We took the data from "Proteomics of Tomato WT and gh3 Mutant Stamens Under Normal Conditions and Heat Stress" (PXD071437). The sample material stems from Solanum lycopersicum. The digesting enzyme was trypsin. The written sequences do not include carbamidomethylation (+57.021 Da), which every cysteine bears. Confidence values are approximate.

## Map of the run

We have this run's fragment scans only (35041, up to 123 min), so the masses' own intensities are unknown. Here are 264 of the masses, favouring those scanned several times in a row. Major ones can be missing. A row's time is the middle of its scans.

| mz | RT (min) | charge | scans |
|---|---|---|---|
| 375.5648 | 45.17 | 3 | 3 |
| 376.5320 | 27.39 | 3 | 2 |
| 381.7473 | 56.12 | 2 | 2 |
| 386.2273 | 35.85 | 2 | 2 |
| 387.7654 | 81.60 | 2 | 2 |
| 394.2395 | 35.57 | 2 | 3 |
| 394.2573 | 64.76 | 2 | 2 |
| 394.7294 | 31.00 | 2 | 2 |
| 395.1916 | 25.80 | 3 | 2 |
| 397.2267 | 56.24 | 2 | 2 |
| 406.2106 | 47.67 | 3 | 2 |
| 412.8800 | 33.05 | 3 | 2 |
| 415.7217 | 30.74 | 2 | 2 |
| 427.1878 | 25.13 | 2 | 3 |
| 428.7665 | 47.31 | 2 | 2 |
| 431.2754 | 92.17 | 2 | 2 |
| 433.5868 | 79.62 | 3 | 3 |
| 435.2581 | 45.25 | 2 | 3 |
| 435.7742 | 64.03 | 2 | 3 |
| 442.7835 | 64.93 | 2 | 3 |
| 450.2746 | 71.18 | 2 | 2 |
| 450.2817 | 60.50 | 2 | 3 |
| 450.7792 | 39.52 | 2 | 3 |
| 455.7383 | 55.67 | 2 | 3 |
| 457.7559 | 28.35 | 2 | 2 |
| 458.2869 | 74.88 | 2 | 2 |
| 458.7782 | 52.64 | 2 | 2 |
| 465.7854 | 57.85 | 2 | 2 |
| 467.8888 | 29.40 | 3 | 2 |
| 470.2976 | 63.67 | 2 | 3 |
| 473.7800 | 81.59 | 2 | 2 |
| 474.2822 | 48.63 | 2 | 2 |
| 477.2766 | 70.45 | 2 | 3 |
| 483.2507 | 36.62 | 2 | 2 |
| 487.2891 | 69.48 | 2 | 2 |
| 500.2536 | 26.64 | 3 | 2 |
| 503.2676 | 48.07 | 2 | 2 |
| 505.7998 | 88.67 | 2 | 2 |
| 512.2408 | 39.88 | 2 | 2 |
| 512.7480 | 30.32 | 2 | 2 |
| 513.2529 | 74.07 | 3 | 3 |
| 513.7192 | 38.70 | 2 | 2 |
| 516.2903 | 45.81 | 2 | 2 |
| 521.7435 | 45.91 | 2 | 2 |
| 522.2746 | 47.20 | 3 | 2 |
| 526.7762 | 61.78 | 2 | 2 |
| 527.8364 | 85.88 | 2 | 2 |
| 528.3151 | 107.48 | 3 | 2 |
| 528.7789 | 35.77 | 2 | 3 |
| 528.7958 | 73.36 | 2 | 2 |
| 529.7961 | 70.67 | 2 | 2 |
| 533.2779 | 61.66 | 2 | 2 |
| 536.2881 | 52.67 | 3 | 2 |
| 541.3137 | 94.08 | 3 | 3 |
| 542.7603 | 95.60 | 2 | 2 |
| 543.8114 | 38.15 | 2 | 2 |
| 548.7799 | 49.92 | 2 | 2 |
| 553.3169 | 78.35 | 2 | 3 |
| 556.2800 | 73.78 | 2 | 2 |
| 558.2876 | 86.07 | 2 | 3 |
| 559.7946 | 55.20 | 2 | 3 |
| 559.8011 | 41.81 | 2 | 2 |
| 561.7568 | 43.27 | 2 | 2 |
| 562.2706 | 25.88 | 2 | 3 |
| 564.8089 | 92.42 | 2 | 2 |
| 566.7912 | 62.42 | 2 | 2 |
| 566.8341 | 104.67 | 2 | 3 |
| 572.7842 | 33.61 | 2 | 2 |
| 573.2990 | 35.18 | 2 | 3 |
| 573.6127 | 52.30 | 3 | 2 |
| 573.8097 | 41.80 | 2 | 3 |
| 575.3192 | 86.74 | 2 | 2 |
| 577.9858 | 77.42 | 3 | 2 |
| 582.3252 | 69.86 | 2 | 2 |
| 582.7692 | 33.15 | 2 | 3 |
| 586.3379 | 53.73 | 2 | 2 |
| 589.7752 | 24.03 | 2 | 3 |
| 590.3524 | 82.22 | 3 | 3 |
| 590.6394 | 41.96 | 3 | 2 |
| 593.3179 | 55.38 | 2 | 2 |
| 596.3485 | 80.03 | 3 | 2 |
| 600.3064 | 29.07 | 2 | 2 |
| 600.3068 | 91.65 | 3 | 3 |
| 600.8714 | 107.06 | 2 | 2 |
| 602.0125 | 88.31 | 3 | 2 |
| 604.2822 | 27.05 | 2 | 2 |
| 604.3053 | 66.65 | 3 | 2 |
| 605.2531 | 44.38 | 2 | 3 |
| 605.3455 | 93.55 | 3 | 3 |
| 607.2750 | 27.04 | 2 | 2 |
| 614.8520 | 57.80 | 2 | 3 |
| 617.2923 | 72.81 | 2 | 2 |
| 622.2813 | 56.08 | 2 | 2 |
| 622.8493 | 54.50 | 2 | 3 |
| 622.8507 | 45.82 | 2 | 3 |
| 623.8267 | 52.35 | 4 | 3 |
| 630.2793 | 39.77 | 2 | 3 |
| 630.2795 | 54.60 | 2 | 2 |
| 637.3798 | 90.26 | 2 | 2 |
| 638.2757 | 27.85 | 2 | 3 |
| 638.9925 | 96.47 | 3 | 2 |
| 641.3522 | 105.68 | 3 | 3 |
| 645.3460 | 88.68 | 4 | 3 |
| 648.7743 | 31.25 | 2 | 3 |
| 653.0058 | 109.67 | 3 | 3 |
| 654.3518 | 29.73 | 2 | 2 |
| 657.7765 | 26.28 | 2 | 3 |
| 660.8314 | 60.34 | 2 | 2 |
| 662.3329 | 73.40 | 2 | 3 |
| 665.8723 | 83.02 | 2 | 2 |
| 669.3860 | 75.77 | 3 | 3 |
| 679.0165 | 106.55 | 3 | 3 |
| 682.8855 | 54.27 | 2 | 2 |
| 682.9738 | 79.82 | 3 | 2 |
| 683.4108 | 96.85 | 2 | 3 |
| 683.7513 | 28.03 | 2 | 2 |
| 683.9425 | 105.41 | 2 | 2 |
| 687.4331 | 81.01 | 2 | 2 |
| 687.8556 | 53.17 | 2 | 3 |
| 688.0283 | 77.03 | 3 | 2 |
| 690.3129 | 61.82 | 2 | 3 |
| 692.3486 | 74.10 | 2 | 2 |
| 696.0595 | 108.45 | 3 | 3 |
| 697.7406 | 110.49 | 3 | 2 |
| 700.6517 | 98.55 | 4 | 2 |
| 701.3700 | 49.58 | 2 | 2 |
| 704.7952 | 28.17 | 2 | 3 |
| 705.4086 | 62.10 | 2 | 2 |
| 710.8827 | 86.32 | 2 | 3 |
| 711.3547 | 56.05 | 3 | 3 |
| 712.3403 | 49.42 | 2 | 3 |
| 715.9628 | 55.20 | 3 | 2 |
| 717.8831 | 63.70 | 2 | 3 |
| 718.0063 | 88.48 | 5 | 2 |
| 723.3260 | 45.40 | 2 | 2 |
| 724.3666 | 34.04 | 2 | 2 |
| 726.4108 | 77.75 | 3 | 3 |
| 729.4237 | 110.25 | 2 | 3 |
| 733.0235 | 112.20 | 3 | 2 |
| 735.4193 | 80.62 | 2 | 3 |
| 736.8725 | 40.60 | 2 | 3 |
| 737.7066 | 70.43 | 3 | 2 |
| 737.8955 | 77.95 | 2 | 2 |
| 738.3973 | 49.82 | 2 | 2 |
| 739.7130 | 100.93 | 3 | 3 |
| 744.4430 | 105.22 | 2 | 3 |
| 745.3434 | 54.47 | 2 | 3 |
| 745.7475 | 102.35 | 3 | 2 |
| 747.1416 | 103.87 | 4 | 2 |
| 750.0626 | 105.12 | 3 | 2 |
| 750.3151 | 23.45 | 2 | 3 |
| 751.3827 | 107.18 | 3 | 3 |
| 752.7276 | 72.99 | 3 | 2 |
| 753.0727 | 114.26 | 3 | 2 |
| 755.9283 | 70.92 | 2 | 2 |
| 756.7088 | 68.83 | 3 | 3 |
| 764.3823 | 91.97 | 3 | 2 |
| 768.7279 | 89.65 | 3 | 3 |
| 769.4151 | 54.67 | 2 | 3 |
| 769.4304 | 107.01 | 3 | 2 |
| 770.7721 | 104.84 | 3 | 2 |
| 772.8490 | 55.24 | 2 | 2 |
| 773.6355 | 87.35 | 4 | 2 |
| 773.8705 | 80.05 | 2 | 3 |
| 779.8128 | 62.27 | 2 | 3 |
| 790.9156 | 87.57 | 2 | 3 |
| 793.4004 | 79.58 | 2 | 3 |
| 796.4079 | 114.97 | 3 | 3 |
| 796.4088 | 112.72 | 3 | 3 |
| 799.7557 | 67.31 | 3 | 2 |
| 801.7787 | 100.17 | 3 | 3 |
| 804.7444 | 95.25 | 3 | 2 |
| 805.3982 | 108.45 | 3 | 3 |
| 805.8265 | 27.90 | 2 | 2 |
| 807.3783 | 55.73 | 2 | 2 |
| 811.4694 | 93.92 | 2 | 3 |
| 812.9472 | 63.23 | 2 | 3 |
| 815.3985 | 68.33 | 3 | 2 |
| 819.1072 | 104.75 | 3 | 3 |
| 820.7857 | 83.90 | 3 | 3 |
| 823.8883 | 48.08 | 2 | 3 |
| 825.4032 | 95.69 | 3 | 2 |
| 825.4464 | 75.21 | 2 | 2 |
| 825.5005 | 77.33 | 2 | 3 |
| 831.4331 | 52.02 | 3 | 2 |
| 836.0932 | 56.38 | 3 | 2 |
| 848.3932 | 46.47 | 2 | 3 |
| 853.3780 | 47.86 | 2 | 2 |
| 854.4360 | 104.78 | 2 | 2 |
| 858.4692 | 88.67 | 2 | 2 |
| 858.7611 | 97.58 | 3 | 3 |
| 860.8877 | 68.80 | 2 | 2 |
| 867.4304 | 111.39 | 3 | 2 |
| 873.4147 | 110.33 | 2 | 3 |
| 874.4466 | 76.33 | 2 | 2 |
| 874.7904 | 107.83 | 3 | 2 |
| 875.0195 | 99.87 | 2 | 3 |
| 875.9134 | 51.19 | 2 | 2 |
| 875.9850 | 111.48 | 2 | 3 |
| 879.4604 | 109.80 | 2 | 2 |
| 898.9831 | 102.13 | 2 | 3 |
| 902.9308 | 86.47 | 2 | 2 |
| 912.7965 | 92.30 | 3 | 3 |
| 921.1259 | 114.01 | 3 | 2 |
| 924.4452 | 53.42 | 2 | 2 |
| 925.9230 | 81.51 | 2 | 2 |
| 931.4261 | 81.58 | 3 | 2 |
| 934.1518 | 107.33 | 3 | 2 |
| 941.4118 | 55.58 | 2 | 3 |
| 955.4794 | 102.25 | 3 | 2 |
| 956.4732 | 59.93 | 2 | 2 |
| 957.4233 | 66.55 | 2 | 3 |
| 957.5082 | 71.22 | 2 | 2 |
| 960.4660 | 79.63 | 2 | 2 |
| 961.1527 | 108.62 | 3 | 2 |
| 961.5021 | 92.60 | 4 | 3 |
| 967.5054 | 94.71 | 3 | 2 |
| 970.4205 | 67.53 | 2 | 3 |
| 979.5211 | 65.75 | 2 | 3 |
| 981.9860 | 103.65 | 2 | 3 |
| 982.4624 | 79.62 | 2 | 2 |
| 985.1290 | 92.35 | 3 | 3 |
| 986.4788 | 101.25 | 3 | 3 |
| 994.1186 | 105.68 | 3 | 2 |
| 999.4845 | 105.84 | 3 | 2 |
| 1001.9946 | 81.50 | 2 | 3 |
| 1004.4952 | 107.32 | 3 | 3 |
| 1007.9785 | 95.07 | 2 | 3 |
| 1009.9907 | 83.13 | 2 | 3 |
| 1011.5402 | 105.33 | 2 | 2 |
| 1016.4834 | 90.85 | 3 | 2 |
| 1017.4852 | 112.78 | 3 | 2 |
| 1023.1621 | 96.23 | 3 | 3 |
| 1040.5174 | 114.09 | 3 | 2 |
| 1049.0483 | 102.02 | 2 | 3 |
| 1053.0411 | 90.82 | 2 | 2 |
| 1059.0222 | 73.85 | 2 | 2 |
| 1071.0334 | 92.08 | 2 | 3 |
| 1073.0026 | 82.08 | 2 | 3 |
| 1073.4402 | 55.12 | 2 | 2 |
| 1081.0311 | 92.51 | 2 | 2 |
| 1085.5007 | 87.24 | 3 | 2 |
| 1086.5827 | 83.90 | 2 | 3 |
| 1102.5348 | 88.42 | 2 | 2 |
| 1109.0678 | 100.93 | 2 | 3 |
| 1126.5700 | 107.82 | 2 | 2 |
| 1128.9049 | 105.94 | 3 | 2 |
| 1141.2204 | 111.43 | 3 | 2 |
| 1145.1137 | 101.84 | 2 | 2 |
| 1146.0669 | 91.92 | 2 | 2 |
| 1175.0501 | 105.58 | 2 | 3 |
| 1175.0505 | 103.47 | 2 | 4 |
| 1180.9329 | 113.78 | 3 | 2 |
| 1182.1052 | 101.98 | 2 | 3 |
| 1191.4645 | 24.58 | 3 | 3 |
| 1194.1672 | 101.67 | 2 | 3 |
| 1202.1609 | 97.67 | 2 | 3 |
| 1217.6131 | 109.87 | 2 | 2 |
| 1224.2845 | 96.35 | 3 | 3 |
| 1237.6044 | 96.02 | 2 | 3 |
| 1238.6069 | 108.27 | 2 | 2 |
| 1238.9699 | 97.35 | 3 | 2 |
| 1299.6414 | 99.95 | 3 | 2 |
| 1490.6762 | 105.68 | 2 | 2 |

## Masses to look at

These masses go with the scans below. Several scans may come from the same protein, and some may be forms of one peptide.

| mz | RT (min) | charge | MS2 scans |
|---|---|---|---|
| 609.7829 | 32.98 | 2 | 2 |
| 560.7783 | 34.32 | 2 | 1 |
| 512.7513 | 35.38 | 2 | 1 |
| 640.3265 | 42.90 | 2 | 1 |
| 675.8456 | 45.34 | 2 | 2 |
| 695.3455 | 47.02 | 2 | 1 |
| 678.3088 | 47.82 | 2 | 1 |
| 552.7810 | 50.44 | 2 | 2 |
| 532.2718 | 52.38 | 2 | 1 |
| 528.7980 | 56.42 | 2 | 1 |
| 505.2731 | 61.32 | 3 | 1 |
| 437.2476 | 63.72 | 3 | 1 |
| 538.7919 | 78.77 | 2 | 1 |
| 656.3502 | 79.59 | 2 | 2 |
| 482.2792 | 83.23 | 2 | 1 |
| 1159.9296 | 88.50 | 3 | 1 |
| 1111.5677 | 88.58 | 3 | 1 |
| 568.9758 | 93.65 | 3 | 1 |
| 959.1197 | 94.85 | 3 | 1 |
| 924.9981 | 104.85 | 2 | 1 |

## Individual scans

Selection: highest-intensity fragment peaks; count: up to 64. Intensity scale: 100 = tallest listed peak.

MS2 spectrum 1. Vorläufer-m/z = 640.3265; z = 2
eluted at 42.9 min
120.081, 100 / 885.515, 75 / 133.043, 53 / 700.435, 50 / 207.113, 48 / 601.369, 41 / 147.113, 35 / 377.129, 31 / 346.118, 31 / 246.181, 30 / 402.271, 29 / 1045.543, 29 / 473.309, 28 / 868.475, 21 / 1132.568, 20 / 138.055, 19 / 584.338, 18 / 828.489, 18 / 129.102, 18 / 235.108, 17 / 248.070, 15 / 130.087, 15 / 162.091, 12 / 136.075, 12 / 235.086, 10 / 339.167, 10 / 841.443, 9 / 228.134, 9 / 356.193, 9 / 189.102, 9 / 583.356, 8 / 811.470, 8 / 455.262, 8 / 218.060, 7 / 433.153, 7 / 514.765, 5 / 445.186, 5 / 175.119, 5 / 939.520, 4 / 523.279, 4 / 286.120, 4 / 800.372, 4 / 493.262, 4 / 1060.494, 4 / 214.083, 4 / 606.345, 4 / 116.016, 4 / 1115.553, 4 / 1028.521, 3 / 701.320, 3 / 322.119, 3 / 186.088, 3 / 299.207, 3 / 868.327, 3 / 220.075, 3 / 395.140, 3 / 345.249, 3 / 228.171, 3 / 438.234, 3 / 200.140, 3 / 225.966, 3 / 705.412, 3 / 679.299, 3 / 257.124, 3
Identified fragments: 147.113 [y1], 246.181 [y2], 345.249 [y3], 402.271 [y4], 473.309 [y5], 601.369 [y6], 700.435 [y7], 828.489 [y8], 885.515 [y9], 1045.543 [y10], 523.279 [y10^2], 1132.568 [y11], 235.108 [b2], 395.140 [b3], 129.102 [y1-H2O], 130.087 [y1-NH3], 228.171 [y2-H2O], 584.338 [y6-NH3], 811.470 [y8-NH3], 868.475 [y9-NH3], 1028.521 [y10-NH3], 514.765 [y10-NH3^2], 1115.553 [y11-NH3], 377.129 [b3-H2O], 207.113 [a2], 186.088 [int. GQ], 200.140 [int. QV-CO], 218.060 [int. CG], 220.075 [int. SC-CO], 228.134 [int. QV], 248.070 [int. SC], 257.124 [int. QAG], 346.118 [int. CGQ], 356.193 [int. QVQ], 433.153 [int. SCGQ], 445.186 [int. CGQV], 120.081 [Imm-F], 133.043 [Imm-C(cam)]
Matches:
#1 FSCGQVQAGVVK - almost certain

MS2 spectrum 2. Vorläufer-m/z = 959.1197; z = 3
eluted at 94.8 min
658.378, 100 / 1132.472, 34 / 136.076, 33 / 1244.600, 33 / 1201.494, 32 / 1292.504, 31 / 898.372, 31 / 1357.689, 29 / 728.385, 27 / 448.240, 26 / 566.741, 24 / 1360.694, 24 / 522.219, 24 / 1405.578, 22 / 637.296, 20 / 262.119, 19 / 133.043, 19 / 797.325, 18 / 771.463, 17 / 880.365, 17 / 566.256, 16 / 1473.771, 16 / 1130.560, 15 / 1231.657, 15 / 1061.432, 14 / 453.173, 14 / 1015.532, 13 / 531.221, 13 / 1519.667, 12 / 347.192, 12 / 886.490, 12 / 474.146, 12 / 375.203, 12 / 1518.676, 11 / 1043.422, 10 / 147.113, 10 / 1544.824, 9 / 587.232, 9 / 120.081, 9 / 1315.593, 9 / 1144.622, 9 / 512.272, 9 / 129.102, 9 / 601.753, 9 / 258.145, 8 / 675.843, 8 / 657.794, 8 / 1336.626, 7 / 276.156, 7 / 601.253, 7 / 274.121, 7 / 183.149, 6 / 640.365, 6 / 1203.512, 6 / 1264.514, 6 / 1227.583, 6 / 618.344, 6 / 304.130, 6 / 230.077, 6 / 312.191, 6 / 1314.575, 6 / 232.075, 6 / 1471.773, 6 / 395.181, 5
Identified fragments: 147.113 [y1], 276.156 [y2], 347.192 [y3], 448.240 [y4], 658.378 [y6], 771.463 [y7], 886.490 [y8], 1015.532 [y9], 1130.560 [y10], 1244.600 [y11], 1357.689 [y12], 453.173 [b4], 566.256 [b5], 637.296 [b6], 797.325 [b7], 898.372 [b8], 1061.432 [b9], 531.221 [b9^2], 1132.472 [b10], 566.741 [b10^2], 1292.504 [b11], 1405.578 [b12], 1518.676 [b13], 129.102 [y1-H2O], 258.145 [y2-H2O], 640.365 [y6-H2O], 1227.583 [y11-NH3], 880.365 [b8-H2O], 1043.422 [b9-H2O], 522.219 [b9-H2O^2], 1264.514 [a11], 230.077 [int. ND], 232.075 [int. AC], 274.121 [int. CL], 312.191 [int. PIT], 474.146 [int. NDED], 512.272 [int. PITAE], 133.043 [Imm-C(cam)], 136.076 [Imm-Y], 1519.667 [b13 M+1]
Matches:
#1 [Acetyl]-SHGEIACTYACLILNDEDIPITAEK - almost certain
Likely co-fragmented peptide: FNLALESGNIEIALESAK, charge 2, m/z 960.01; its peaks: 262.119 [b2], 375.203 [b3], 618.344 [y6], 1144.622 [y11], 1231.657 [y12], 1360.694 [y13], 1473.771 [y14], 1544.824 [y15]

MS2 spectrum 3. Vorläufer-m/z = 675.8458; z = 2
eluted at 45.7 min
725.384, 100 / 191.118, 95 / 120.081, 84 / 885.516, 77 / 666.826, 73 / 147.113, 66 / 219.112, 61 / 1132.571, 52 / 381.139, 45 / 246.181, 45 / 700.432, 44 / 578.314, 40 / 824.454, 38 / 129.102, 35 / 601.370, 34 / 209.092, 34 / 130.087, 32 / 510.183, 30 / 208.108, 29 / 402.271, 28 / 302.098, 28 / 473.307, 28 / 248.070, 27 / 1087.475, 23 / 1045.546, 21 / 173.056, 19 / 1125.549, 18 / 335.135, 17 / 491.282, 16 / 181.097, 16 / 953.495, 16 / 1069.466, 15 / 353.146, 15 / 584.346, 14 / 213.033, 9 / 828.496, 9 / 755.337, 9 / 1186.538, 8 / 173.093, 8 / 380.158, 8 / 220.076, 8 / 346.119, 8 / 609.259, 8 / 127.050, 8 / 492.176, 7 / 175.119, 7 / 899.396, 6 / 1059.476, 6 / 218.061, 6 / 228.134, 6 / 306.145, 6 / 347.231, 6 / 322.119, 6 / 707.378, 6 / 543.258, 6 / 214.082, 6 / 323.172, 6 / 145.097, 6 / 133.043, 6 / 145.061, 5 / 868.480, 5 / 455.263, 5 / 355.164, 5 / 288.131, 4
Compared with scan 1, the neutral mass is about 71.04 Da heavier. The peaks in common include scan 1's y4, y5, y6, y7, y8, y9, y10 and y11. Shifted by that mass: scan 1's b2 to 306.145 (b3 here).
Identified fragments: 147.113 [y1], 246.181 [y2], 402.271 [y4], 473.307 [y5], 601.370 [y6], 700.432 [y7], 828.496 [y8], 885.516 [y9], 1045.546 [y10], 1132.571 [y11], 219.112 [b2], 306.145 [b3], 129.102 [y1-H2O], 130.087 [y1-NH3], 584.346 [y6-NH3], 868.480 [y9-NH3], 288.131 [b3-H2O], 191.118 [a2], 218.061 [int. CG], 220.076 [int. SC-CO], 228.134 [int. QV], 248.070 [int. SC], 346.119 [int. CGQ], 120.081 [Imm-F], 133.043 [Imm-C(cam)]
Matches:
#1 AFSCGQVQAGVVK - almost certain

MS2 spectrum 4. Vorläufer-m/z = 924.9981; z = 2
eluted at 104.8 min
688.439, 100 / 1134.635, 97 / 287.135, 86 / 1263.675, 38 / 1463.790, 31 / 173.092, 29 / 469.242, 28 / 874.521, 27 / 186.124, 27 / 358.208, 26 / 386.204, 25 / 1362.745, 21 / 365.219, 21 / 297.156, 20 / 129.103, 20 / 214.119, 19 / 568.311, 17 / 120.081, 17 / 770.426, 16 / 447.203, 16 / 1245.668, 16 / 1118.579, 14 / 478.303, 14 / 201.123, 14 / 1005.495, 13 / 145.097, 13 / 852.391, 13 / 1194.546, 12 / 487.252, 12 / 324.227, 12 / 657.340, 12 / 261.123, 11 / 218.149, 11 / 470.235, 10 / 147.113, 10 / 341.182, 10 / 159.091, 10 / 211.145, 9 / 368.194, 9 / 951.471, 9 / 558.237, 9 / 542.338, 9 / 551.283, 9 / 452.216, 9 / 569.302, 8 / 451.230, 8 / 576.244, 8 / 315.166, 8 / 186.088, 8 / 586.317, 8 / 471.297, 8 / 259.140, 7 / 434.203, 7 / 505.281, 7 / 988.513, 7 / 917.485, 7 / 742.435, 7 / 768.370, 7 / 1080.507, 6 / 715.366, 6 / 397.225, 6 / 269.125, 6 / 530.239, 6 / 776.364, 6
Identified fragments: 147.113 [y1], 218.149 [y2], 365.219 [y3], 478.303 [y4], 688.439 [y6], 874.521 [y7], 1134.635 [y9], 1263.675 [y10], 1362.745 [y11], 1463.790 [y12], 173.092 [b2], 287.135 [b3], 386.204 [b4], 487.252 [b5], 586.317 [b6], 715.366 [b7], 129.103 [y1-H2O], 201.123 [y2-NH3], 1245.668 [y10-H2O], 269.125 [b3-H2O], 368.194 [b4-H2O], 469.242 [b5-H2O], 568.311 [b6-H2O], 145.097 [a2], 259.140 [a3], 358.208 [a4], 186.088 [int. AN], 186.124 [int. NV-CO], 211.145 [int. PL], 214.119 [int. NV], 261.123 [int. PY], 297.156 [int. NVT-H2O], 315.166 [int. NVT], 324.227 [int. PLL], 397.225 [int. WPL], 447.203 [int. PYW], 471.297 [int. PLLF], 542.338 [int. PLLFA], 576.244 [int. EPYW], 657.340 [int. PYWPL], 770.426 [int. PYWPLL], 120.081 [Imm-F], 159.091 [Imm-W]
Matches:
#1 TANVTVEPYWPLLFAK - almost certain

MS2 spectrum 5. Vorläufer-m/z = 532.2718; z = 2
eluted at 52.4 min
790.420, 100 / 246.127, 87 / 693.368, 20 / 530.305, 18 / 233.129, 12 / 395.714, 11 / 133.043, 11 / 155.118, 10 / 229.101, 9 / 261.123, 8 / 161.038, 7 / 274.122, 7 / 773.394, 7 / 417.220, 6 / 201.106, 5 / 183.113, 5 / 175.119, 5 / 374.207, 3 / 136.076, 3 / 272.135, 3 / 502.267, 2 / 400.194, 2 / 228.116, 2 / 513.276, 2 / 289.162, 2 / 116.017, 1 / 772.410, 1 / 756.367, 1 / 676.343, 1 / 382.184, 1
Identified fragments: 175.119 [y1], 289.162 [y2], 417.220 [y3], 530.305 [y4], 693.368 [y5], 790.420 [y6], 395.714 [y6^2], 274.122 [b2], 272.135 [y2-NH3], 400.194 [y3-NH3], 513.276 [y4-NH3], 676.343 [y5-NH3], 773.394 [y6-NH3], 133.043 [a1], 246.127 [a2], 233.129 [int. PY-CO], 261.123 [int. PY], 374.207 [int. LPY], 502.267 [int. PYLQ], 136.076 [Imm-Y]
Matches:
#1 CLPYLQNR - almost certain

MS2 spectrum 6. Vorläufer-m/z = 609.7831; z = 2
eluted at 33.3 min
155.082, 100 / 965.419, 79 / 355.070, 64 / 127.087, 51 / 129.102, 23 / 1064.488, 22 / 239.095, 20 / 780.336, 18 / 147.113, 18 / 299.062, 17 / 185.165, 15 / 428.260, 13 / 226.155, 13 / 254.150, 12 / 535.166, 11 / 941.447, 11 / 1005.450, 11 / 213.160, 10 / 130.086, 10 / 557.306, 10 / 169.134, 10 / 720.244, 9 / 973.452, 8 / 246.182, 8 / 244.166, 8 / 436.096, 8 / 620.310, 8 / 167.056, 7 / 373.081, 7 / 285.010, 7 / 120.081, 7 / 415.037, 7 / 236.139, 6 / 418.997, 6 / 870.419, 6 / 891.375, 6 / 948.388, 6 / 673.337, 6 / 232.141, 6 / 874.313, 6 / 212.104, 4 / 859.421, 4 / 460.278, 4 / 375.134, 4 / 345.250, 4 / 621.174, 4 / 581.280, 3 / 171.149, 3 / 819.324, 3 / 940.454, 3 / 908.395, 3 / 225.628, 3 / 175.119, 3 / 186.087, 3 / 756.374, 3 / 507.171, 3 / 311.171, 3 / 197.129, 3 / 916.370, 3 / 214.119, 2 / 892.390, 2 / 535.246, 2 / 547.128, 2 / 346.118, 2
Identified fragments: 147.113 [y1], 246.182 [y2], 345.250 [y3], 460.278 [y4], 620.310 [y5], 780.336 [y6], 908.395 [y7], 965.419 [y8], 1064.488 [y9], 581.280 [y10^2], 155.082 [b2], 254.150 [b3], 311.171 [b4], 874.313 [b8], 129.102 [y1-H2O], 130.086 [y1-NH3], 891.375 [y7-NH3], 948.388 [y8-NH3], 236.139 [b3-H2O], 127.087 [a2], 226.155 [a3], 169.134 [int. PV-CO], 186.087 [int. GQ], 197.129 [int. PV], 346.118 [int. GQC], 375.134 [int. CDV], 436.096 [int. CCD], 535.166 [int. CCDV]
Matches:
#1 GPVGQCCDVVK - almost certain

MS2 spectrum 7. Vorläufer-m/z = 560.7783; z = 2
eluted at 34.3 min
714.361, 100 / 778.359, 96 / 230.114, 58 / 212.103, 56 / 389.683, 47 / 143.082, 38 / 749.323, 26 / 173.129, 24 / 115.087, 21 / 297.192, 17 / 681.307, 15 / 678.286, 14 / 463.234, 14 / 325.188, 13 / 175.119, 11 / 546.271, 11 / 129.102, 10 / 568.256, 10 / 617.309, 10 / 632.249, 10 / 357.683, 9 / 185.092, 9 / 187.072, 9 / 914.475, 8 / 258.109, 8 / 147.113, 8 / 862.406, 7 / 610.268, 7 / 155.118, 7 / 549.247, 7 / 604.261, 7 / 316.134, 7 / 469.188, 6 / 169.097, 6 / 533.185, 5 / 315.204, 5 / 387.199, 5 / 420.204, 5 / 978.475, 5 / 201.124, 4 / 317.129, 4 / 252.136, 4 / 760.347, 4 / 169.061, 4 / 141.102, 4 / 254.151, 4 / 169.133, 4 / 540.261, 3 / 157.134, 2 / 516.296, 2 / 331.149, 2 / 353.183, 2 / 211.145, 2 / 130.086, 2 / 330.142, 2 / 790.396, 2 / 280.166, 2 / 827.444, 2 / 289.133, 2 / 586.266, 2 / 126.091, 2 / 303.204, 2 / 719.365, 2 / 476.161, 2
Identified fragments: 147.113 [y1], 303.204 [y3], 463.234 [y4], 610.268 [y5], 681.307 [y6], 778.359 [y7], 389.683 [y7^2], 978.475 [y9], 143.082 [b2], 230.114 [b3], 129.102 [y1-H2O], 130.086 [y1-NH3], 546.271 [y5-CH4SO], 617.309 [y6-CH4SO], 714.361 [y7-CH4SO], 357.683 [y7-CH4SO^2], 827.444 [y8-CH4SO], 914.475 [y9-CH4SO], 212.103 [b3-H2O], 325.188 [b4-H2O], 115.087 [a2], 141.102 [int. PA-CO], 169.097 [int. PA], 173.129 [int. SL-CO], 201.124 [int. SL], 211.145 [int. LP], 316.134 [int. PAM[Oxidation]], 317.129 [int. CGV], 476.161 [int. PAM[Oxidation]C], 533.185 [int. PAM[Oxidation]CG], 632.249 [int. PAM[Oxidation]CGV]
Matches:
#1 AASLPAM[Oxidation]CGVK - almost certain
Likely co-fragmented peptide: EGALAEENMR, charge 2, m/z 560.26; its peaks: 175.119 [y1], 187.072 [b2], 258.109 [b3], 420.204 [y3], 549.247 [y4], 678.286 [y5], 749.323 [y6], 862.406 [y7]

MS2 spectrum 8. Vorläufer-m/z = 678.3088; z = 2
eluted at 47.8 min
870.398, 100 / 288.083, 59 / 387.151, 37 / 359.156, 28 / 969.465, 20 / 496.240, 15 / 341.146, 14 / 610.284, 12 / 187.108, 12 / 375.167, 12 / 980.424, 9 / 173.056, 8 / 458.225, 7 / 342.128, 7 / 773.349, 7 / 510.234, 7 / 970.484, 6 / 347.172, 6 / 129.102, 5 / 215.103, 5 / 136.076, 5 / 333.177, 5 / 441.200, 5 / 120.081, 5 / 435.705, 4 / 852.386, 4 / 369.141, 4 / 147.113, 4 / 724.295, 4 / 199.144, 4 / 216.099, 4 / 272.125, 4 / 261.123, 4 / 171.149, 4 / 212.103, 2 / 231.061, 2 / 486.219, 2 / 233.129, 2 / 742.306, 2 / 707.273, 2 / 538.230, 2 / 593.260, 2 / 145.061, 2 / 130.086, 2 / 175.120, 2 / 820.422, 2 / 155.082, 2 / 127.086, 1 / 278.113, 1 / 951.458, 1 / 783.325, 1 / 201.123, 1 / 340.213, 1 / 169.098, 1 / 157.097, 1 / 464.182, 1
Identified fragments: 147.113 [y1], 333.177 [y3], 496.240 [y4], 610.284 [y5], 773.349 [y6], 870.398 [y7], 435.705 [y7^2], 969.465 [y8], 173.056 [b2], 288.083 [b3], 387.151 [b4], 486.219 [b5], 129.102 [y1-H2O], 130.086 [y1-NH3], 593.260 [y5-NH3], 852.386 [y7-H2O], 951.458 [y8-H2O], 369.141 [b4-H2O], 145.061 [a2], 359.156 [a4], 458.225 [a5], 171.149 [int. VV-CO], 187.108 [int. DV-CO], 199.144 [int. VV], 215.103 [int. DV], 231.061 [int. DD], 233.129 [int. PY-CO], 261.123 [int. PY], 278.113 [int. YN], 375.167 [int. PYN], 538.230 [int. PYNY], 724.295 [int. PYNYGE], 136.076 [Imm-Y]
Matches:
#1 GDDVVPYNYGEK - almost certain

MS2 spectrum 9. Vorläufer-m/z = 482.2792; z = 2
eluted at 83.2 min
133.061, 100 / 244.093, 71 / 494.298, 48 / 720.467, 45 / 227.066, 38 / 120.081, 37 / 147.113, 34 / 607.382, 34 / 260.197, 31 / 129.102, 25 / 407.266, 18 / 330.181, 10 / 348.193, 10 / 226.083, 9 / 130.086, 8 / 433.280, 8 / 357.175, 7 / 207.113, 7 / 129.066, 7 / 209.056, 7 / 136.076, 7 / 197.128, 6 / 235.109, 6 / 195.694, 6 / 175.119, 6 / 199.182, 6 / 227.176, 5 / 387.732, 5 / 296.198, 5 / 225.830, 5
Identified fragments: 147.113 [y1], 260.197 [y2], 407.266 [y3], 494.298 [y4], 607.382 [y5], 720.467 [y6], 244.093 [b2], 357.175 [b3], 129.102 [y1-H2O], 130.086 [y1-NH3], 226.083 [b2-H2O], 227.066 [b2-NH3], 199.182 [int. LL-CO], 207.113 [int. SF-CO], 227.176 [int. LL], 235.109 [int. SF], 330.181 [int. LSF-H2O], 348.193 [int. LSF], 120.081 [Imm-F]
Matches:
#1 DQLLSFLK - almost certain

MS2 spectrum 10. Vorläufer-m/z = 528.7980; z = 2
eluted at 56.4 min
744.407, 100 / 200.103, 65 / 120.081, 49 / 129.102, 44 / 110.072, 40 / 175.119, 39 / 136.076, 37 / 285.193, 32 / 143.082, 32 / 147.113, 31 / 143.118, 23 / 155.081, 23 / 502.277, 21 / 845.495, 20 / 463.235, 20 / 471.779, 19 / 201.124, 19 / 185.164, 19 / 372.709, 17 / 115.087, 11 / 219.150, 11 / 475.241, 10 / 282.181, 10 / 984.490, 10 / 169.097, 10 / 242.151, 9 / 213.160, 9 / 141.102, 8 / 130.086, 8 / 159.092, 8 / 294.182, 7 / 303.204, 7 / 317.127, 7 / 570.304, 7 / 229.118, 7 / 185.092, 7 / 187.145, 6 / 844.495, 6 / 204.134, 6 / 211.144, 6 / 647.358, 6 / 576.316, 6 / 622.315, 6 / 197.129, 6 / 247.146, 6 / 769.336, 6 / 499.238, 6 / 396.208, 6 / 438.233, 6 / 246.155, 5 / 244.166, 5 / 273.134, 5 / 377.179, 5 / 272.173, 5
Identified fragments: 147.113 [y1], 303.204 [y3], 463.235 [y4], 576.316 [y5], 647.358 [y6], 744.407 [y7], 372.709 [y7^2], 143.082 [b2], 200.103 [b3], 129.102 [y1-H2O], 130.086 [y1-NH3], 285.193 [y3-H2O], 115.087 [a2], 242.151 [int. AGL], 282.181 [int. LPA], 317.127 [int. CGV], 499.238 [int. PAICG]
Matches:
#1 AAGLPAICGVK - almost certain

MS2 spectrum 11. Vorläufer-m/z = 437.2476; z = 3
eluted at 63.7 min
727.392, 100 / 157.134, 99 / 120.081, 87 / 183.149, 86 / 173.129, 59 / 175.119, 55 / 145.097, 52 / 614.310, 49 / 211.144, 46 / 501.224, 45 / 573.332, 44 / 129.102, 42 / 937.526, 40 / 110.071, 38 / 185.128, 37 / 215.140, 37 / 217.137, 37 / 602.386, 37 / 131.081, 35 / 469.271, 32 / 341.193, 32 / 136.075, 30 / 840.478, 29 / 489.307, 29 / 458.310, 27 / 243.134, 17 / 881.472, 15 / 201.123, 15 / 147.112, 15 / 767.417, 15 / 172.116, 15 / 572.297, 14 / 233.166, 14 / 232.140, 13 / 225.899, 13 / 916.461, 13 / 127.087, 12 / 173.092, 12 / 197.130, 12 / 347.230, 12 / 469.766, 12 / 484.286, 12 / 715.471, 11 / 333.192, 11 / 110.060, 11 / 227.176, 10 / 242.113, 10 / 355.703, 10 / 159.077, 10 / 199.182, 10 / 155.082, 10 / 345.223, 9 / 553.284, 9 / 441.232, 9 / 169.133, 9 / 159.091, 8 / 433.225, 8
Identified fragments: 147.112 [y1], 341.193 [y3], 501.224 [y4], 614.310 [y5], 727.392 [y6], 840.478 [y7], 937.526 [y8], 469.271 [y8^2], 173.092 [b2], 129.102 [y1-H2O], 155.082 [b2-H2O], 242.113 [b3-H2O], 145.097 [a2], 110.071 [Imm-H]
Matches:
#1 ATSLPILLCHGK - almost certain

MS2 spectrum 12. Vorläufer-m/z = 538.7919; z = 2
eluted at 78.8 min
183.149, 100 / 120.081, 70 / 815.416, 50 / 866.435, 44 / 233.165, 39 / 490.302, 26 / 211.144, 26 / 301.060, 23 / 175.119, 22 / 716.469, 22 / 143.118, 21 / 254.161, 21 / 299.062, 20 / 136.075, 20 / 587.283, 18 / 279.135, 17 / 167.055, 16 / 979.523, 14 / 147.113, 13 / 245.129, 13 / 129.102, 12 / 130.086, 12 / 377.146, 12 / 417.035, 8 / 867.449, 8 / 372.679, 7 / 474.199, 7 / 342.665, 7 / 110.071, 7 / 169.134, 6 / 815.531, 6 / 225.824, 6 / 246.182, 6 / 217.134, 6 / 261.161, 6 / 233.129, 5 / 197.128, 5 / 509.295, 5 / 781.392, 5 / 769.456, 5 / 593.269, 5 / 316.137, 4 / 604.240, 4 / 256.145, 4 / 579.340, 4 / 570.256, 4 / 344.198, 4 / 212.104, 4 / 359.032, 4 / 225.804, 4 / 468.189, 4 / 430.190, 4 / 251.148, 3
Identified fragments: no ion series assigned
Matches: no reliable match

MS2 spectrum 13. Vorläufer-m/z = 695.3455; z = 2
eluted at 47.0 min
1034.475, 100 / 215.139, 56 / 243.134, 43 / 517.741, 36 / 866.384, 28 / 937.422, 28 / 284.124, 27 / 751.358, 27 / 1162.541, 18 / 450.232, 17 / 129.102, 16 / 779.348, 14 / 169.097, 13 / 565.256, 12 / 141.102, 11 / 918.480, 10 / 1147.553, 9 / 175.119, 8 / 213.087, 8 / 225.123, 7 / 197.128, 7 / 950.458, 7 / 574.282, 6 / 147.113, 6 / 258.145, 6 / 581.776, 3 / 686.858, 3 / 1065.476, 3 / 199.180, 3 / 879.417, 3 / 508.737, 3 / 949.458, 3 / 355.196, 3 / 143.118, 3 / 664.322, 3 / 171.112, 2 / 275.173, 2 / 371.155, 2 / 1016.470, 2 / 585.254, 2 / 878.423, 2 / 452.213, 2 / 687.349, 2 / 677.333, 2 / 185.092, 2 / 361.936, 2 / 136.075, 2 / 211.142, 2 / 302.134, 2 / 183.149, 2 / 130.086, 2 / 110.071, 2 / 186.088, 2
Identified fragments: 175.119 [y1], 450.232 [y4], 565.256 [y5], 664.322 [y6], 751.358 [y7], 866.384 [y8], 937.422 [y9], 1034.475 [y10], 517.741 [y10^2], 1147.553 [y11], 574.282 [y11^2], 243.134 [b2], 1016.470 [y10-H2O], 508.737 [y10-H2O^2], 225.123 [b2-H2O], 215.139 [a2], 141.102 [int. PA-CO], 169.097 [int. PA], 183.149 [int. LP-CO], 211.142 [int. LP], 284.124 [int. PAD], 302.134 [int. DSV], 371.155 [int. PADS], 585.254 [int. PADSVD]
Matches:
#1 EILPADSVDSSTR - almost certain

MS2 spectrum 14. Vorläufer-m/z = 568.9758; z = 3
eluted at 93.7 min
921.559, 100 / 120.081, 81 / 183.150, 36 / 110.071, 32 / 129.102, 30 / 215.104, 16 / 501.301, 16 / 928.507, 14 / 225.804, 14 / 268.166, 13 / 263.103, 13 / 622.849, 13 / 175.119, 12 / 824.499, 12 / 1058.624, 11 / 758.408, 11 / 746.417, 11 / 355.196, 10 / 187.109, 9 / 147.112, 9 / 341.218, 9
Identified fragments: 175.119 [y1], 824.499 [y6], 921.559 [y7], 1058.624 [y8], 622.849 [y10^2], 215.104 [b2], 187.109 [a2], 263.103 [int. DF], 110.071 [Imm-H], 120.081 [Imm-F]
Matches:
#1 VDFVADHPYLFLIR - highly likely

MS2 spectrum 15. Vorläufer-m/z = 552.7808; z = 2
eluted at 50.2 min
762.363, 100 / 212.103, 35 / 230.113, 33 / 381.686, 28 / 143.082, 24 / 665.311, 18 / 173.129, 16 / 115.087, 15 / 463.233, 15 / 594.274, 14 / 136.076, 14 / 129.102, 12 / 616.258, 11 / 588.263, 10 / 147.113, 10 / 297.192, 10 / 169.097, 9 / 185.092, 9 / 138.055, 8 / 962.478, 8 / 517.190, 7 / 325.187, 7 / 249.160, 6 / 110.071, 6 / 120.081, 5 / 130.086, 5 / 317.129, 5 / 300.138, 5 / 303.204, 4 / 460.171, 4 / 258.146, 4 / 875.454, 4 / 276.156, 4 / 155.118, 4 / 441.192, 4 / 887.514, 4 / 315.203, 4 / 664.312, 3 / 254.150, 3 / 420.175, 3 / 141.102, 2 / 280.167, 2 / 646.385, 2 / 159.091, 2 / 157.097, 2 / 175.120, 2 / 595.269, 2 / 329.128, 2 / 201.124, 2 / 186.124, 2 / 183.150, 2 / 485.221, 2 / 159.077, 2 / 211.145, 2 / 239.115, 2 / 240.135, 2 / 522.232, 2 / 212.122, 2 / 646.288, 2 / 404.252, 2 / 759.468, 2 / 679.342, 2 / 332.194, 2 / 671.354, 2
Relative to scan 7, this peptide measures about 15.99 Da lighter. Shared peaks include scan 7's b2, b3, y1, y3 and y4. Shifted by that mass, divided by the ion's charge: scan 7's y5 to 594.274, y6 to 665.311, y7 to 762.363, y7^2 to 381.686, y9 to 962.478.
Identified fragments: 147.113 [y1], 303.204 [y3], 463.233 [y4], 594.274 [y5], 665.311 [y6], 762.363 [y7], 381.686 [y7^2], 875.454 [y8], 962.478 [y9], 143.082 [b2], 230.113 [b3], 129.102 [y1-H2O], 130.086 [y1-NH3], 212.103 [b3-H2O], 325.187 [b4-H2O], 115.087 [a2], 141.102 [int. PA-CO], 157.097 [int. GV], 159.077 [int. AS], 169.097 [int. PA], 173.129 [int. SL-CO], 183.150 [int. LP-CO], 201.124 [int. SL], 211.145 [int. LP], 300.138 [int. PAM], 317.129 [int. CGV], 460.171 [int. PAMC], 517.190 [int. PAMCG], 616.258 [int. PAMCGV]
Matches:
#1 AASLPAMCGVK - almost certain

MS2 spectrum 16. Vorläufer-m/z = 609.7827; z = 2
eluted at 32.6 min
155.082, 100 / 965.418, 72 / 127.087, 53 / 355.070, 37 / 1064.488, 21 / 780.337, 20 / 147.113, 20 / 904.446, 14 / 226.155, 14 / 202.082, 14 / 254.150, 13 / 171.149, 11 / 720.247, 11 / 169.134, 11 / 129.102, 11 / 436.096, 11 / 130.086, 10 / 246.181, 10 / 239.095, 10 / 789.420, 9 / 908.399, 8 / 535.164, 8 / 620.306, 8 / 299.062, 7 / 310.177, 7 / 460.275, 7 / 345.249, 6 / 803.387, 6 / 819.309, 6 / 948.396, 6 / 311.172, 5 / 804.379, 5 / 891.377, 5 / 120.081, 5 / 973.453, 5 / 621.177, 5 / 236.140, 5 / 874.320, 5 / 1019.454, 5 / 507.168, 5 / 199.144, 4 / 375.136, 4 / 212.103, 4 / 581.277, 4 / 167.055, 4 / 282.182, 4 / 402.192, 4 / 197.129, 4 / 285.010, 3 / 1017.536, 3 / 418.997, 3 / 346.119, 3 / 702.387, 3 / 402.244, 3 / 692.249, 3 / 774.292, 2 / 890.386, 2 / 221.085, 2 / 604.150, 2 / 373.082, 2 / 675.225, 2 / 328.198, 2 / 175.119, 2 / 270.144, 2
The same precursor as scan 6. Recurring here: that scan's y3, y4, y5, y6, y7, y8, y9 and y10^2.
Identified fragments: 147.113 [y1], 246.181 [y2], 345.249 [y3], 460.275 [y4], 620.306 [y5], 780.337 [y6], 908.399 [y7], 965.418 [y8], 1064.488 [y9], 581.277 [y10^2], 155.082 [b2], 254.150 [b3], 311.172 [b4], 874.320 [b8], 129.102 [y1-H2O], 130.086 [y1-NH3], 890.386 [y7-H2O], 891.377 [y7-NH3], 948.396 [y8-NH3], 236.140 [b3-H2O], 127.087 [a2], 226.155 [a3], 169.134 [int. PV-CO], 171.149 [int. VV-CO], 197.129 [int. PV], 199.144 [int. VV], 346.119 [int. GQC], 375.136 [int. CDV], 436.096 [int. CCD], 535.164 [int. CCDV]
Matches:
#1 GPVGQCCDVVK - almost certain

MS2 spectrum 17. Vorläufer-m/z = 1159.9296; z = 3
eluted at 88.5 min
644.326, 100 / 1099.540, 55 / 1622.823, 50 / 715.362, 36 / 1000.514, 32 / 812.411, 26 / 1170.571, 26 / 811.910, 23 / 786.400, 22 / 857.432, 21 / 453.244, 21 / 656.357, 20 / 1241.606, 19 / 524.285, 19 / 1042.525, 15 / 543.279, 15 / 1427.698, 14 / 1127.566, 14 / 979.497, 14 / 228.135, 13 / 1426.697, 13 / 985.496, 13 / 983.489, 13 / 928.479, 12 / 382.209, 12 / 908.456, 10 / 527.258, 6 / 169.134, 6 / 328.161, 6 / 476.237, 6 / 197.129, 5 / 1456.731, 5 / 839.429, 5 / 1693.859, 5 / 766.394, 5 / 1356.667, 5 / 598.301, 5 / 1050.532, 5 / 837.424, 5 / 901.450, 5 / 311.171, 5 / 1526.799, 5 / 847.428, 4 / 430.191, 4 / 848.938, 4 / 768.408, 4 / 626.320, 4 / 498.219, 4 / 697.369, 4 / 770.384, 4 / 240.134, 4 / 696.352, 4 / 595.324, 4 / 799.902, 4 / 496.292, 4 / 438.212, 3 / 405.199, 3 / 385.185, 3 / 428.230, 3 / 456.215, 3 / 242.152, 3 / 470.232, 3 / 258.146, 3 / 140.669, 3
Identified fragments: 405.199 [y3], 476.237 [y4], 644.326 [y6], 715.362 [y7], 786.400 [y8], 857.432 [y9], 928.479 [y10], 1127.566 [y13], 799.902 [b18^2], 258.146 [y2-H2O], 626.320 [y6-H2O], 385.185 [y8-NH3^2], 839.429 [y9-H2O], 527.258 [y12-NH3^2], 228.135 [int. VGA], 240.134 [int. AAP], 242.152 [int. AAV], 311.171 [int. PVGG], 382.209 [int. PVGGA], 453.244 [int. PVGGAA], 498.219 [int. PAAEE]
Matches:
#1 KNLGDLIM[Oxidation]NVGAGGGGGAAVSVAAPVGGAAAAAAPAAEEK picked at isotope +1 - more likely than not

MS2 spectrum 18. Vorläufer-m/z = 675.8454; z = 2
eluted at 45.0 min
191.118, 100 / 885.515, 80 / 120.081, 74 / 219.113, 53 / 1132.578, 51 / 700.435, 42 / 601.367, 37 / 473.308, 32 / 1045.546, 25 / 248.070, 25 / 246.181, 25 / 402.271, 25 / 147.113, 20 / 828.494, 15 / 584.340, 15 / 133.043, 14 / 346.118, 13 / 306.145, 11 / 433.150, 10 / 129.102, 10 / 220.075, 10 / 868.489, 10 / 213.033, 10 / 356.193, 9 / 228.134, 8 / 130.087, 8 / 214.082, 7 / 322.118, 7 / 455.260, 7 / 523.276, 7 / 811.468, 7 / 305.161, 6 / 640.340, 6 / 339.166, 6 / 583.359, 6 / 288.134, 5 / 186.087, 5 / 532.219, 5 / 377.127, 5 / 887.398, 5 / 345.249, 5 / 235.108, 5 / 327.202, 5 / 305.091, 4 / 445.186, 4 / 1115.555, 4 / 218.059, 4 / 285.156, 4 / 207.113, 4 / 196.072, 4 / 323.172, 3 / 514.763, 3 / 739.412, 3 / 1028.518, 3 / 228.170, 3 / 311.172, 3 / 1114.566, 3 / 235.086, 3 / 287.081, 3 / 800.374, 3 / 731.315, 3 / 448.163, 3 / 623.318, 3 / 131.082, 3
Same precursor as scan 3. Recurring here: scan 3's y4, y5, y6, y7, y8, y9, y10 and y11.
Identified fragments: 147.113 [y1], 246.181 [y2], 345.249 [y3], 402.271 [y4], 473.308 [y5], 601.367 [y6], 700.435 [y7], 828.494 [y8], 885.515 [y9], 1045.546 [y10], 523.276 [y10^2], 1132.578 [y11], 219.113 [b2], 306.145 [b3], 129.102 [y1-H2O], 130.087 [y1-NH3], 228.170 [y2-H2O], 584.340 [y6-NH3], 811.468 [y8-NH3], 868.489 [y9-NH3], 1028.518 [y10-NH3], 514.763 [y10-NH3^2], 1114.566 [y11-H2O], 1115.555 [y11-NH3], 288.134 [b3-H2O], 448.163 [b4-H2O], 191.118 [a2], 186.087 [int. GQ], 207.113 [int. FS-CO], 218.059 [int. CG], 220.075 [int. SC-CO], 228.134 [int. QV], 235.108 [int. FS], 248.070 [int. SC], 285.156 [int. GQV], 287.081 [int. SCG-H2O], 305.091 [int. SCG], 327.202 [int. AGVV], 346.118 [int. CGQ], 356.193 [int. QVQ], 433.150 [int. SCGQ], 445.186 [int. CGQV], 120.081 [Imm-F], 133.043 [Imm-C(cam)]
Matches:
#1 AFSCGQVQAGVVK - almost certain

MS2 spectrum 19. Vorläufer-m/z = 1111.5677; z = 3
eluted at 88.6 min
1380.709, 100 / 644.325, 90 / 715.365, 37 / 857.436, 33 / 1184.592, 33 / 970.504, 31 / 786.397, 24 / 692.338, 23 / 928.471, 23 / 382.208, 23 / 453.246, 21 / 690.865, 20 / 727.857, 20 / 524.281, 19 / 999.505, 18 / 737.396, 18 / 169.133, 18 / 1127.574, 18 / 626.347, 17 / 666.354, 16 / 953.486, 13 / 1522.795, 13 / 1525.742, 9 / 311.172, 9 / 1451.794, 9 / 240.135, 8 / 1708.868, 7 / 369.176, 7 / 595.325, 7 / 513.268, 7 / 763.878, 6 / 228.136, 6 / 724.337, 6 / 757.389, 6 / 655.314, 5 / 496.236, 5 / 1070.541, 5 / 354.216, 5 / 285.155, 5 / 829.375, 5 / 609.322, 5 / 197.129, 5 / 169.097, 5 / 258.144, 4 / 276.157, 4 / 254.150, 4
Identified fragments: 276.157 [y2], 644.325 [y6], 715.365 [y7], 786.397 [y8], 857.436 [y9], 928.471 [y10], 999.505 [y11], 1070.541 [y12], 1127.574 [y13], 1184.592 [y14], 1380.709 [y16], 690.865 [y16^2], 1522.795 [y18], 1708.868 [y20], 228.136 [b2], 285.155 [b3], 513.268 [b5], 626.347 [b6], 757.389 [b7], 970.504 [b9], 1525.742 [b18], 258.144 [y2-H2O], 496.236 [b5-NH3], 609.322 [b6-NH3], 953.486 [b9-NH3], 169.097 [int. AP], 169.133 [int. PV-CO], 197.129 [int. PV], 240.135 [int. AAP], 254.150 [int. PVG], 311.172 [int. PVGG], 369.176 [int. PAAE], 382.208 [int. PVGGA], 453.246 [int. PVGGAA]
Matches:
#1 NLGDLIMNVGAGGGGGAAVSVAAPVGGAAAAAAPAAEEK - almost certain

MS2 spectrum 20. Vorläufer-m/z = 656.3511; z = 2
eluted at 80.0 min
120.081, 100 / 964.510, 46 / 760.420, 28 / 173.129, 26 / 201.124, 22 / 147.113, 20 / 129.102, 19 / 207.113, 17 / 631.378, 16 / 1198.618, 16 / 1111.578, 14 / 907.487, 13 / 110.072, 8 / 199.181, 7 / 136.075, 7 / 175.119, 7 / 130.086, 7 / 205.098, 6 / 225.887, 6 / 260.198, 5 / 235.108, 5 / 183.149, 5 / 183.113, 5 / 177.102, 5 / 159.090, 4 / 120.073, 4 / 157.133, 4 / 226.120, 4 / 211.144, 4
Identified fragments: 147.113 [y1], 260.198 [y2], 631.378 [y6], 760.420 [y7], 907.487 [y8], 964.510 [y9], 1111.578 [y10], 1198.618 [y11], 201.124 [b2], 129.102 [y1-H2O], 130.086 [y1-NH3], 183.113 [b2-H2O], 173.129 [a2], 177.102 [int. FG-CO], 205.098 [int. FG], 207.113 [int. SF-CO], 235.108 [int. SF], 120.081 [Imm-F]
Matches:
#1 ISFGFEASNVLK - almost certain

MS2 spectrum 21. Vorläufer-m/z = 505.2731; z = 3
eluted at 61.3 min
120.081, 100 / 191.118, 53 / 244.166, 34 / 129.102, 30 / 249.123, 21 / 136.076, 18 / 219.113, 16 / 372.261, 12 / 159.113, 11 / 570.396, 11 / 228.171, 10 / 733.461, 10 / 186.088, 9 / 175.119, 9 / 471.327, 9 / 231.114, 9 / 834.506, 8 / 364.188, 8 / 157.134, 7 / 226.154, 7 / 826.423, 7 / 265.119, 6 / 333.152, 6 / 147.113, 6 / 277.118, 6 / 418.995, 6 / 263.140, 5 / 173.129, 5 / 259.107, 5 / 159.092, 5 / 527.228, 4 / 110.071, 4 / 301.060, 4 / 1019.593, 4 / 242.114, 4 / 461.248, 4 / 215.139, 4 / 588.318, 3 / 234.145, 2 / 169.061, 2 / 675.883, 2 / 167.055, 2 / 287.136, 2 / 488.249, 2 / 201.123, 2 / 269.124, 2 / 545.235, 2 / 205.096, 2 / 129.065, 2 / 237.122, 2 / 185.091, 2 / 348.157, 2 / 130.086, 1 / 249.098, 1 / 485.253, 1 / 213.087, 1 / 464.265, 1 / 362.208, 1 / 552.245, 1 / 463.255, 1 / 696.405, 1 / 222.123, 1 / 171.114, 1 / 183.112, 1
Identified fragments: 147.113 [y1], 244.166 [y2], 372.261 [y3], 471.327 [y4], 570.396 [y5], 733.461 [y6], 834.506 [y7], 1019.593 [y9], 219.113 [b2], 348.157 [b3], 552.245 [b5], 129.102 [y1-H2O], 130.086 [y1-NH3], 226.154 [y2-H2O], 191.118 [a2], 186.088 [int. GQ], 205.096 [int. FG], 228.171 [int. VK], 237.122 [int. TY-CO], 249.123 [int. FE-CO], 259.107 [int. FE-H2O], 263.140 [int. YV], 265.119 [int. TY], 269.124 [int. GQT-H2O], 277.118 [int. FE], 287.136 [int. GQT], 362.208 [int. YVV], 364.188 [int. TYV], 463.255 [int. TYVV], 120.081 [Imm-F], 136.076 [Imm-Y]
Matches:
#1 AFEFGQTYVVKPK - almost certain

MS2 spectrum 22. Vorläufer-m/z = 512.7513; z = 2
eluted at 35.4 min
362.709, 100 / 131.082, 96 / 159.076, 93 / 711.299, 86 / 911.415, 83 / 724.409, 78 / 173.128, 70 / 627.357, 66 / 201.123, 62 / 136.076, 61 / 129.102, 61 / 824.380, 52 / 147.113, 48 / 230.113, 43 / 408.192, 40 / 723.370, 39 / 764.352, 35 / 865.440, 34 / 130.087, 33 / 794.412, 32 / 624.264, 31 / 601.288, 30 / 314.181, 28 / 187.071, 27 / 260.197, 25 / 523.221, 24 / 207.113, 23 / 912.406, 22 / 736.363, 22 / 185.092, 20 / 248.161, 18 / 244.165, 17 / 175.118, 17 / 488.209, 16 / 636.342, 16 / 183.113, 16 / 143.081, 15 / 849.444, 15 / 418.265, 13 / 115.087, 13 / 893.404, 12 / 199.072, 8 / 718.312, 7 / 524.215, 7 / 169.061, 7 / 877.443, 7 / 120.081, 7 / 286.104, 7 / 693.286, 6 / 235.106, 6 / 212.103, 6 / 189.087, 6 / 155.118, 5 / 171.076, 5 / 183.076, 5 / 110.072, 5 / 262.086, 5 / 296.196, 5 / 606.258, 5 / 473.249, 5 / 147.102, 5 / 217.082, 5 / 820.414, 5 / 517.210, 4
Identified fragments: 147.113 [y1], 248.161 [y2], 408.192 [y3], 523.221 [y4], 624.264 [y5], 711.299 [y6], 824.380 [y7], 911.415 [y8], 201.123 [b2], 129.102 [y1-H2O], 130.087 [y1-NH3], 606.258 [y5-H2O], 693.286 [y6-H2O], 893.404 [y8-H2O], 183.113 [b2-H2O], 296.196 [b3-H2O], 173.128 [a2]
Matches:
#1 ISLSTDCTK - almost certain

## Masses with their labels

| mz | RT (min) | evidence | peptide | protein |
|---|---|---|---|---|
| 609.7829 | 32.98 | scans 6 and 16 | GPVGQCCDVVK | Non-specific lipid-transfer protein (A0A3Q7JDW8) |
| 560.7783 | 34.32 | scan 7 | AASLPAM[Oxidation]CGVK | a variant or close relative of Non-specific lipid-transfer protein (A0A3Q7JDW8) |
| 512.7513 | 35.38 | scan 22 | ISLSTDCTK | Non-specific lipid-transfer protein (A0A3Q7JDW8) |
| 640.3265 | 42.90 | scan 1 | FSCGQVQAGVVK | Non-specific lipid-transfer protein (A0A3Q7JDW8) |
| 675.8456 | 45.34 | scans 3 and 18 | AFSCGQVQAGVVK | Non-specific lipid-transfer protein (A0A3Q7JDW8) |
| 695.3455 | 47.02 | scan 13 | EILPADSVDSSTR | Serpin domain-containing protein (A0A3Q7GAG7) |
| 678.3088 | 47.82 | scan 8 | GDDVVPYNYGEK | Phospholipase/carboxylesterase/thioesterase domain-containing protein (A0A3Q7J2K6) |
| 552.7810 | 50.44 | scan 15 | AASLPAMCGVK | a variant or close relative of Non-specific lipid-transfer protein (A0A3Q7JDW8) |
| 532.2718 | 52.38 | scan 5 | CLPYLQNR | Non-specific lipid-transfer protein (A0A3Q7JDW8) |
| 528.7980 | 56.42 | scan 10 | AAGLPAICGVK | Non-specific lipid-transfer protein (A0A3Q7JDW8) |
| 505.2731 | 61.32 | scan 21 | AFEFGQTYVVKPK | Phospholipase/carboxylesterase/thioesterase domain-containing protein (A0A3Q7J2K6) |
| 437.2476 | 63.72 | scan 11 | ATSLPILLCHGK | Phospholipase/carboxylesterase/thioesterase domain-containing protein (A0A3Q7J2K6) |
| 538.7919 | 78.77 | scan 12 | no label | - |
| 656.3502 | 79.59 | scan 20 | ISFGFEASNVLK | Serpin domain-containing protein (A0A3Q7GAG7) |
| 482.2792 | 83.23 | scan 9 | DQLLSFLK | Serpin domain-containing protein (A0A3Q7GAG7) |
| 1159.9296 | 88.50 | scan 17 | KNLGDLIM[Oxidation]NVGAGGGGGAAVSVAAPVGGAAAAAAPAAEEK picked at isotope +1 (uncertain) | 60S acidic ribosomal protein P1 (A0A3Q7EBE5), if the peptide is right |
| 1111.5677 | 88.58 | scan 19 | NLGDLIMNVGAGGGGGAAVSVAAPVGGAAAAAAPAAEEK | 60S acidic ribosomal protein P1 (A0A3Q7EBE5) |
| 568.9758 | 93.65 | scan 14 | VDFVADHPYLFLIR | Serpin domain-containing protein (A0A3Q7GAG7) |
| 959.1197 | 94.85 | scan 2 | [Acetyl]-SHGEIACTYACLILNDEDIPITAEK | 60S acidic ribosomal protein P1 (A0A3Q7EBE5) |
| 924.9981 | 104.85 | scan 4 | TANVTVEPYWPLLFAK | 60S acidic ribosomal protein P1 (A0A3Q7EBE5) |

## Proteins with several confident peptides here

- Scans 1, 3, 5, 6, 7, 10, 15, 16, 18 and 22: 7 peptides of Non-specific lipid-transfer protein (LOC101266573, A0A3Q7JDW8) or of its close relatives.
- Scans 2, 4 and 19: 3 peptides of 60S acidic ribosomal protein P1 (LOC101257793, A0A3Q7EBE5). These scans cover residues 2-26, 33-48 and 54-92 of its 110 residues. Scan 17 may belong here too.
- Scans 8, 11 and 21: 3 peptides of Phospholipase/carboxylesterase/thioesterase domain-containing protein (A0A3Q7J2K6). These scans cover residues 18-30 and 186-209 of its 256 residues.
- Scans 9, 13, 14 and 20: 4 peptides of Serpin domain-containing protein (LOC112940027, A0A3Q7GAG7). These scans cover residues 57-64, 154-166, 284-295 and 359-372 of its 391 residues.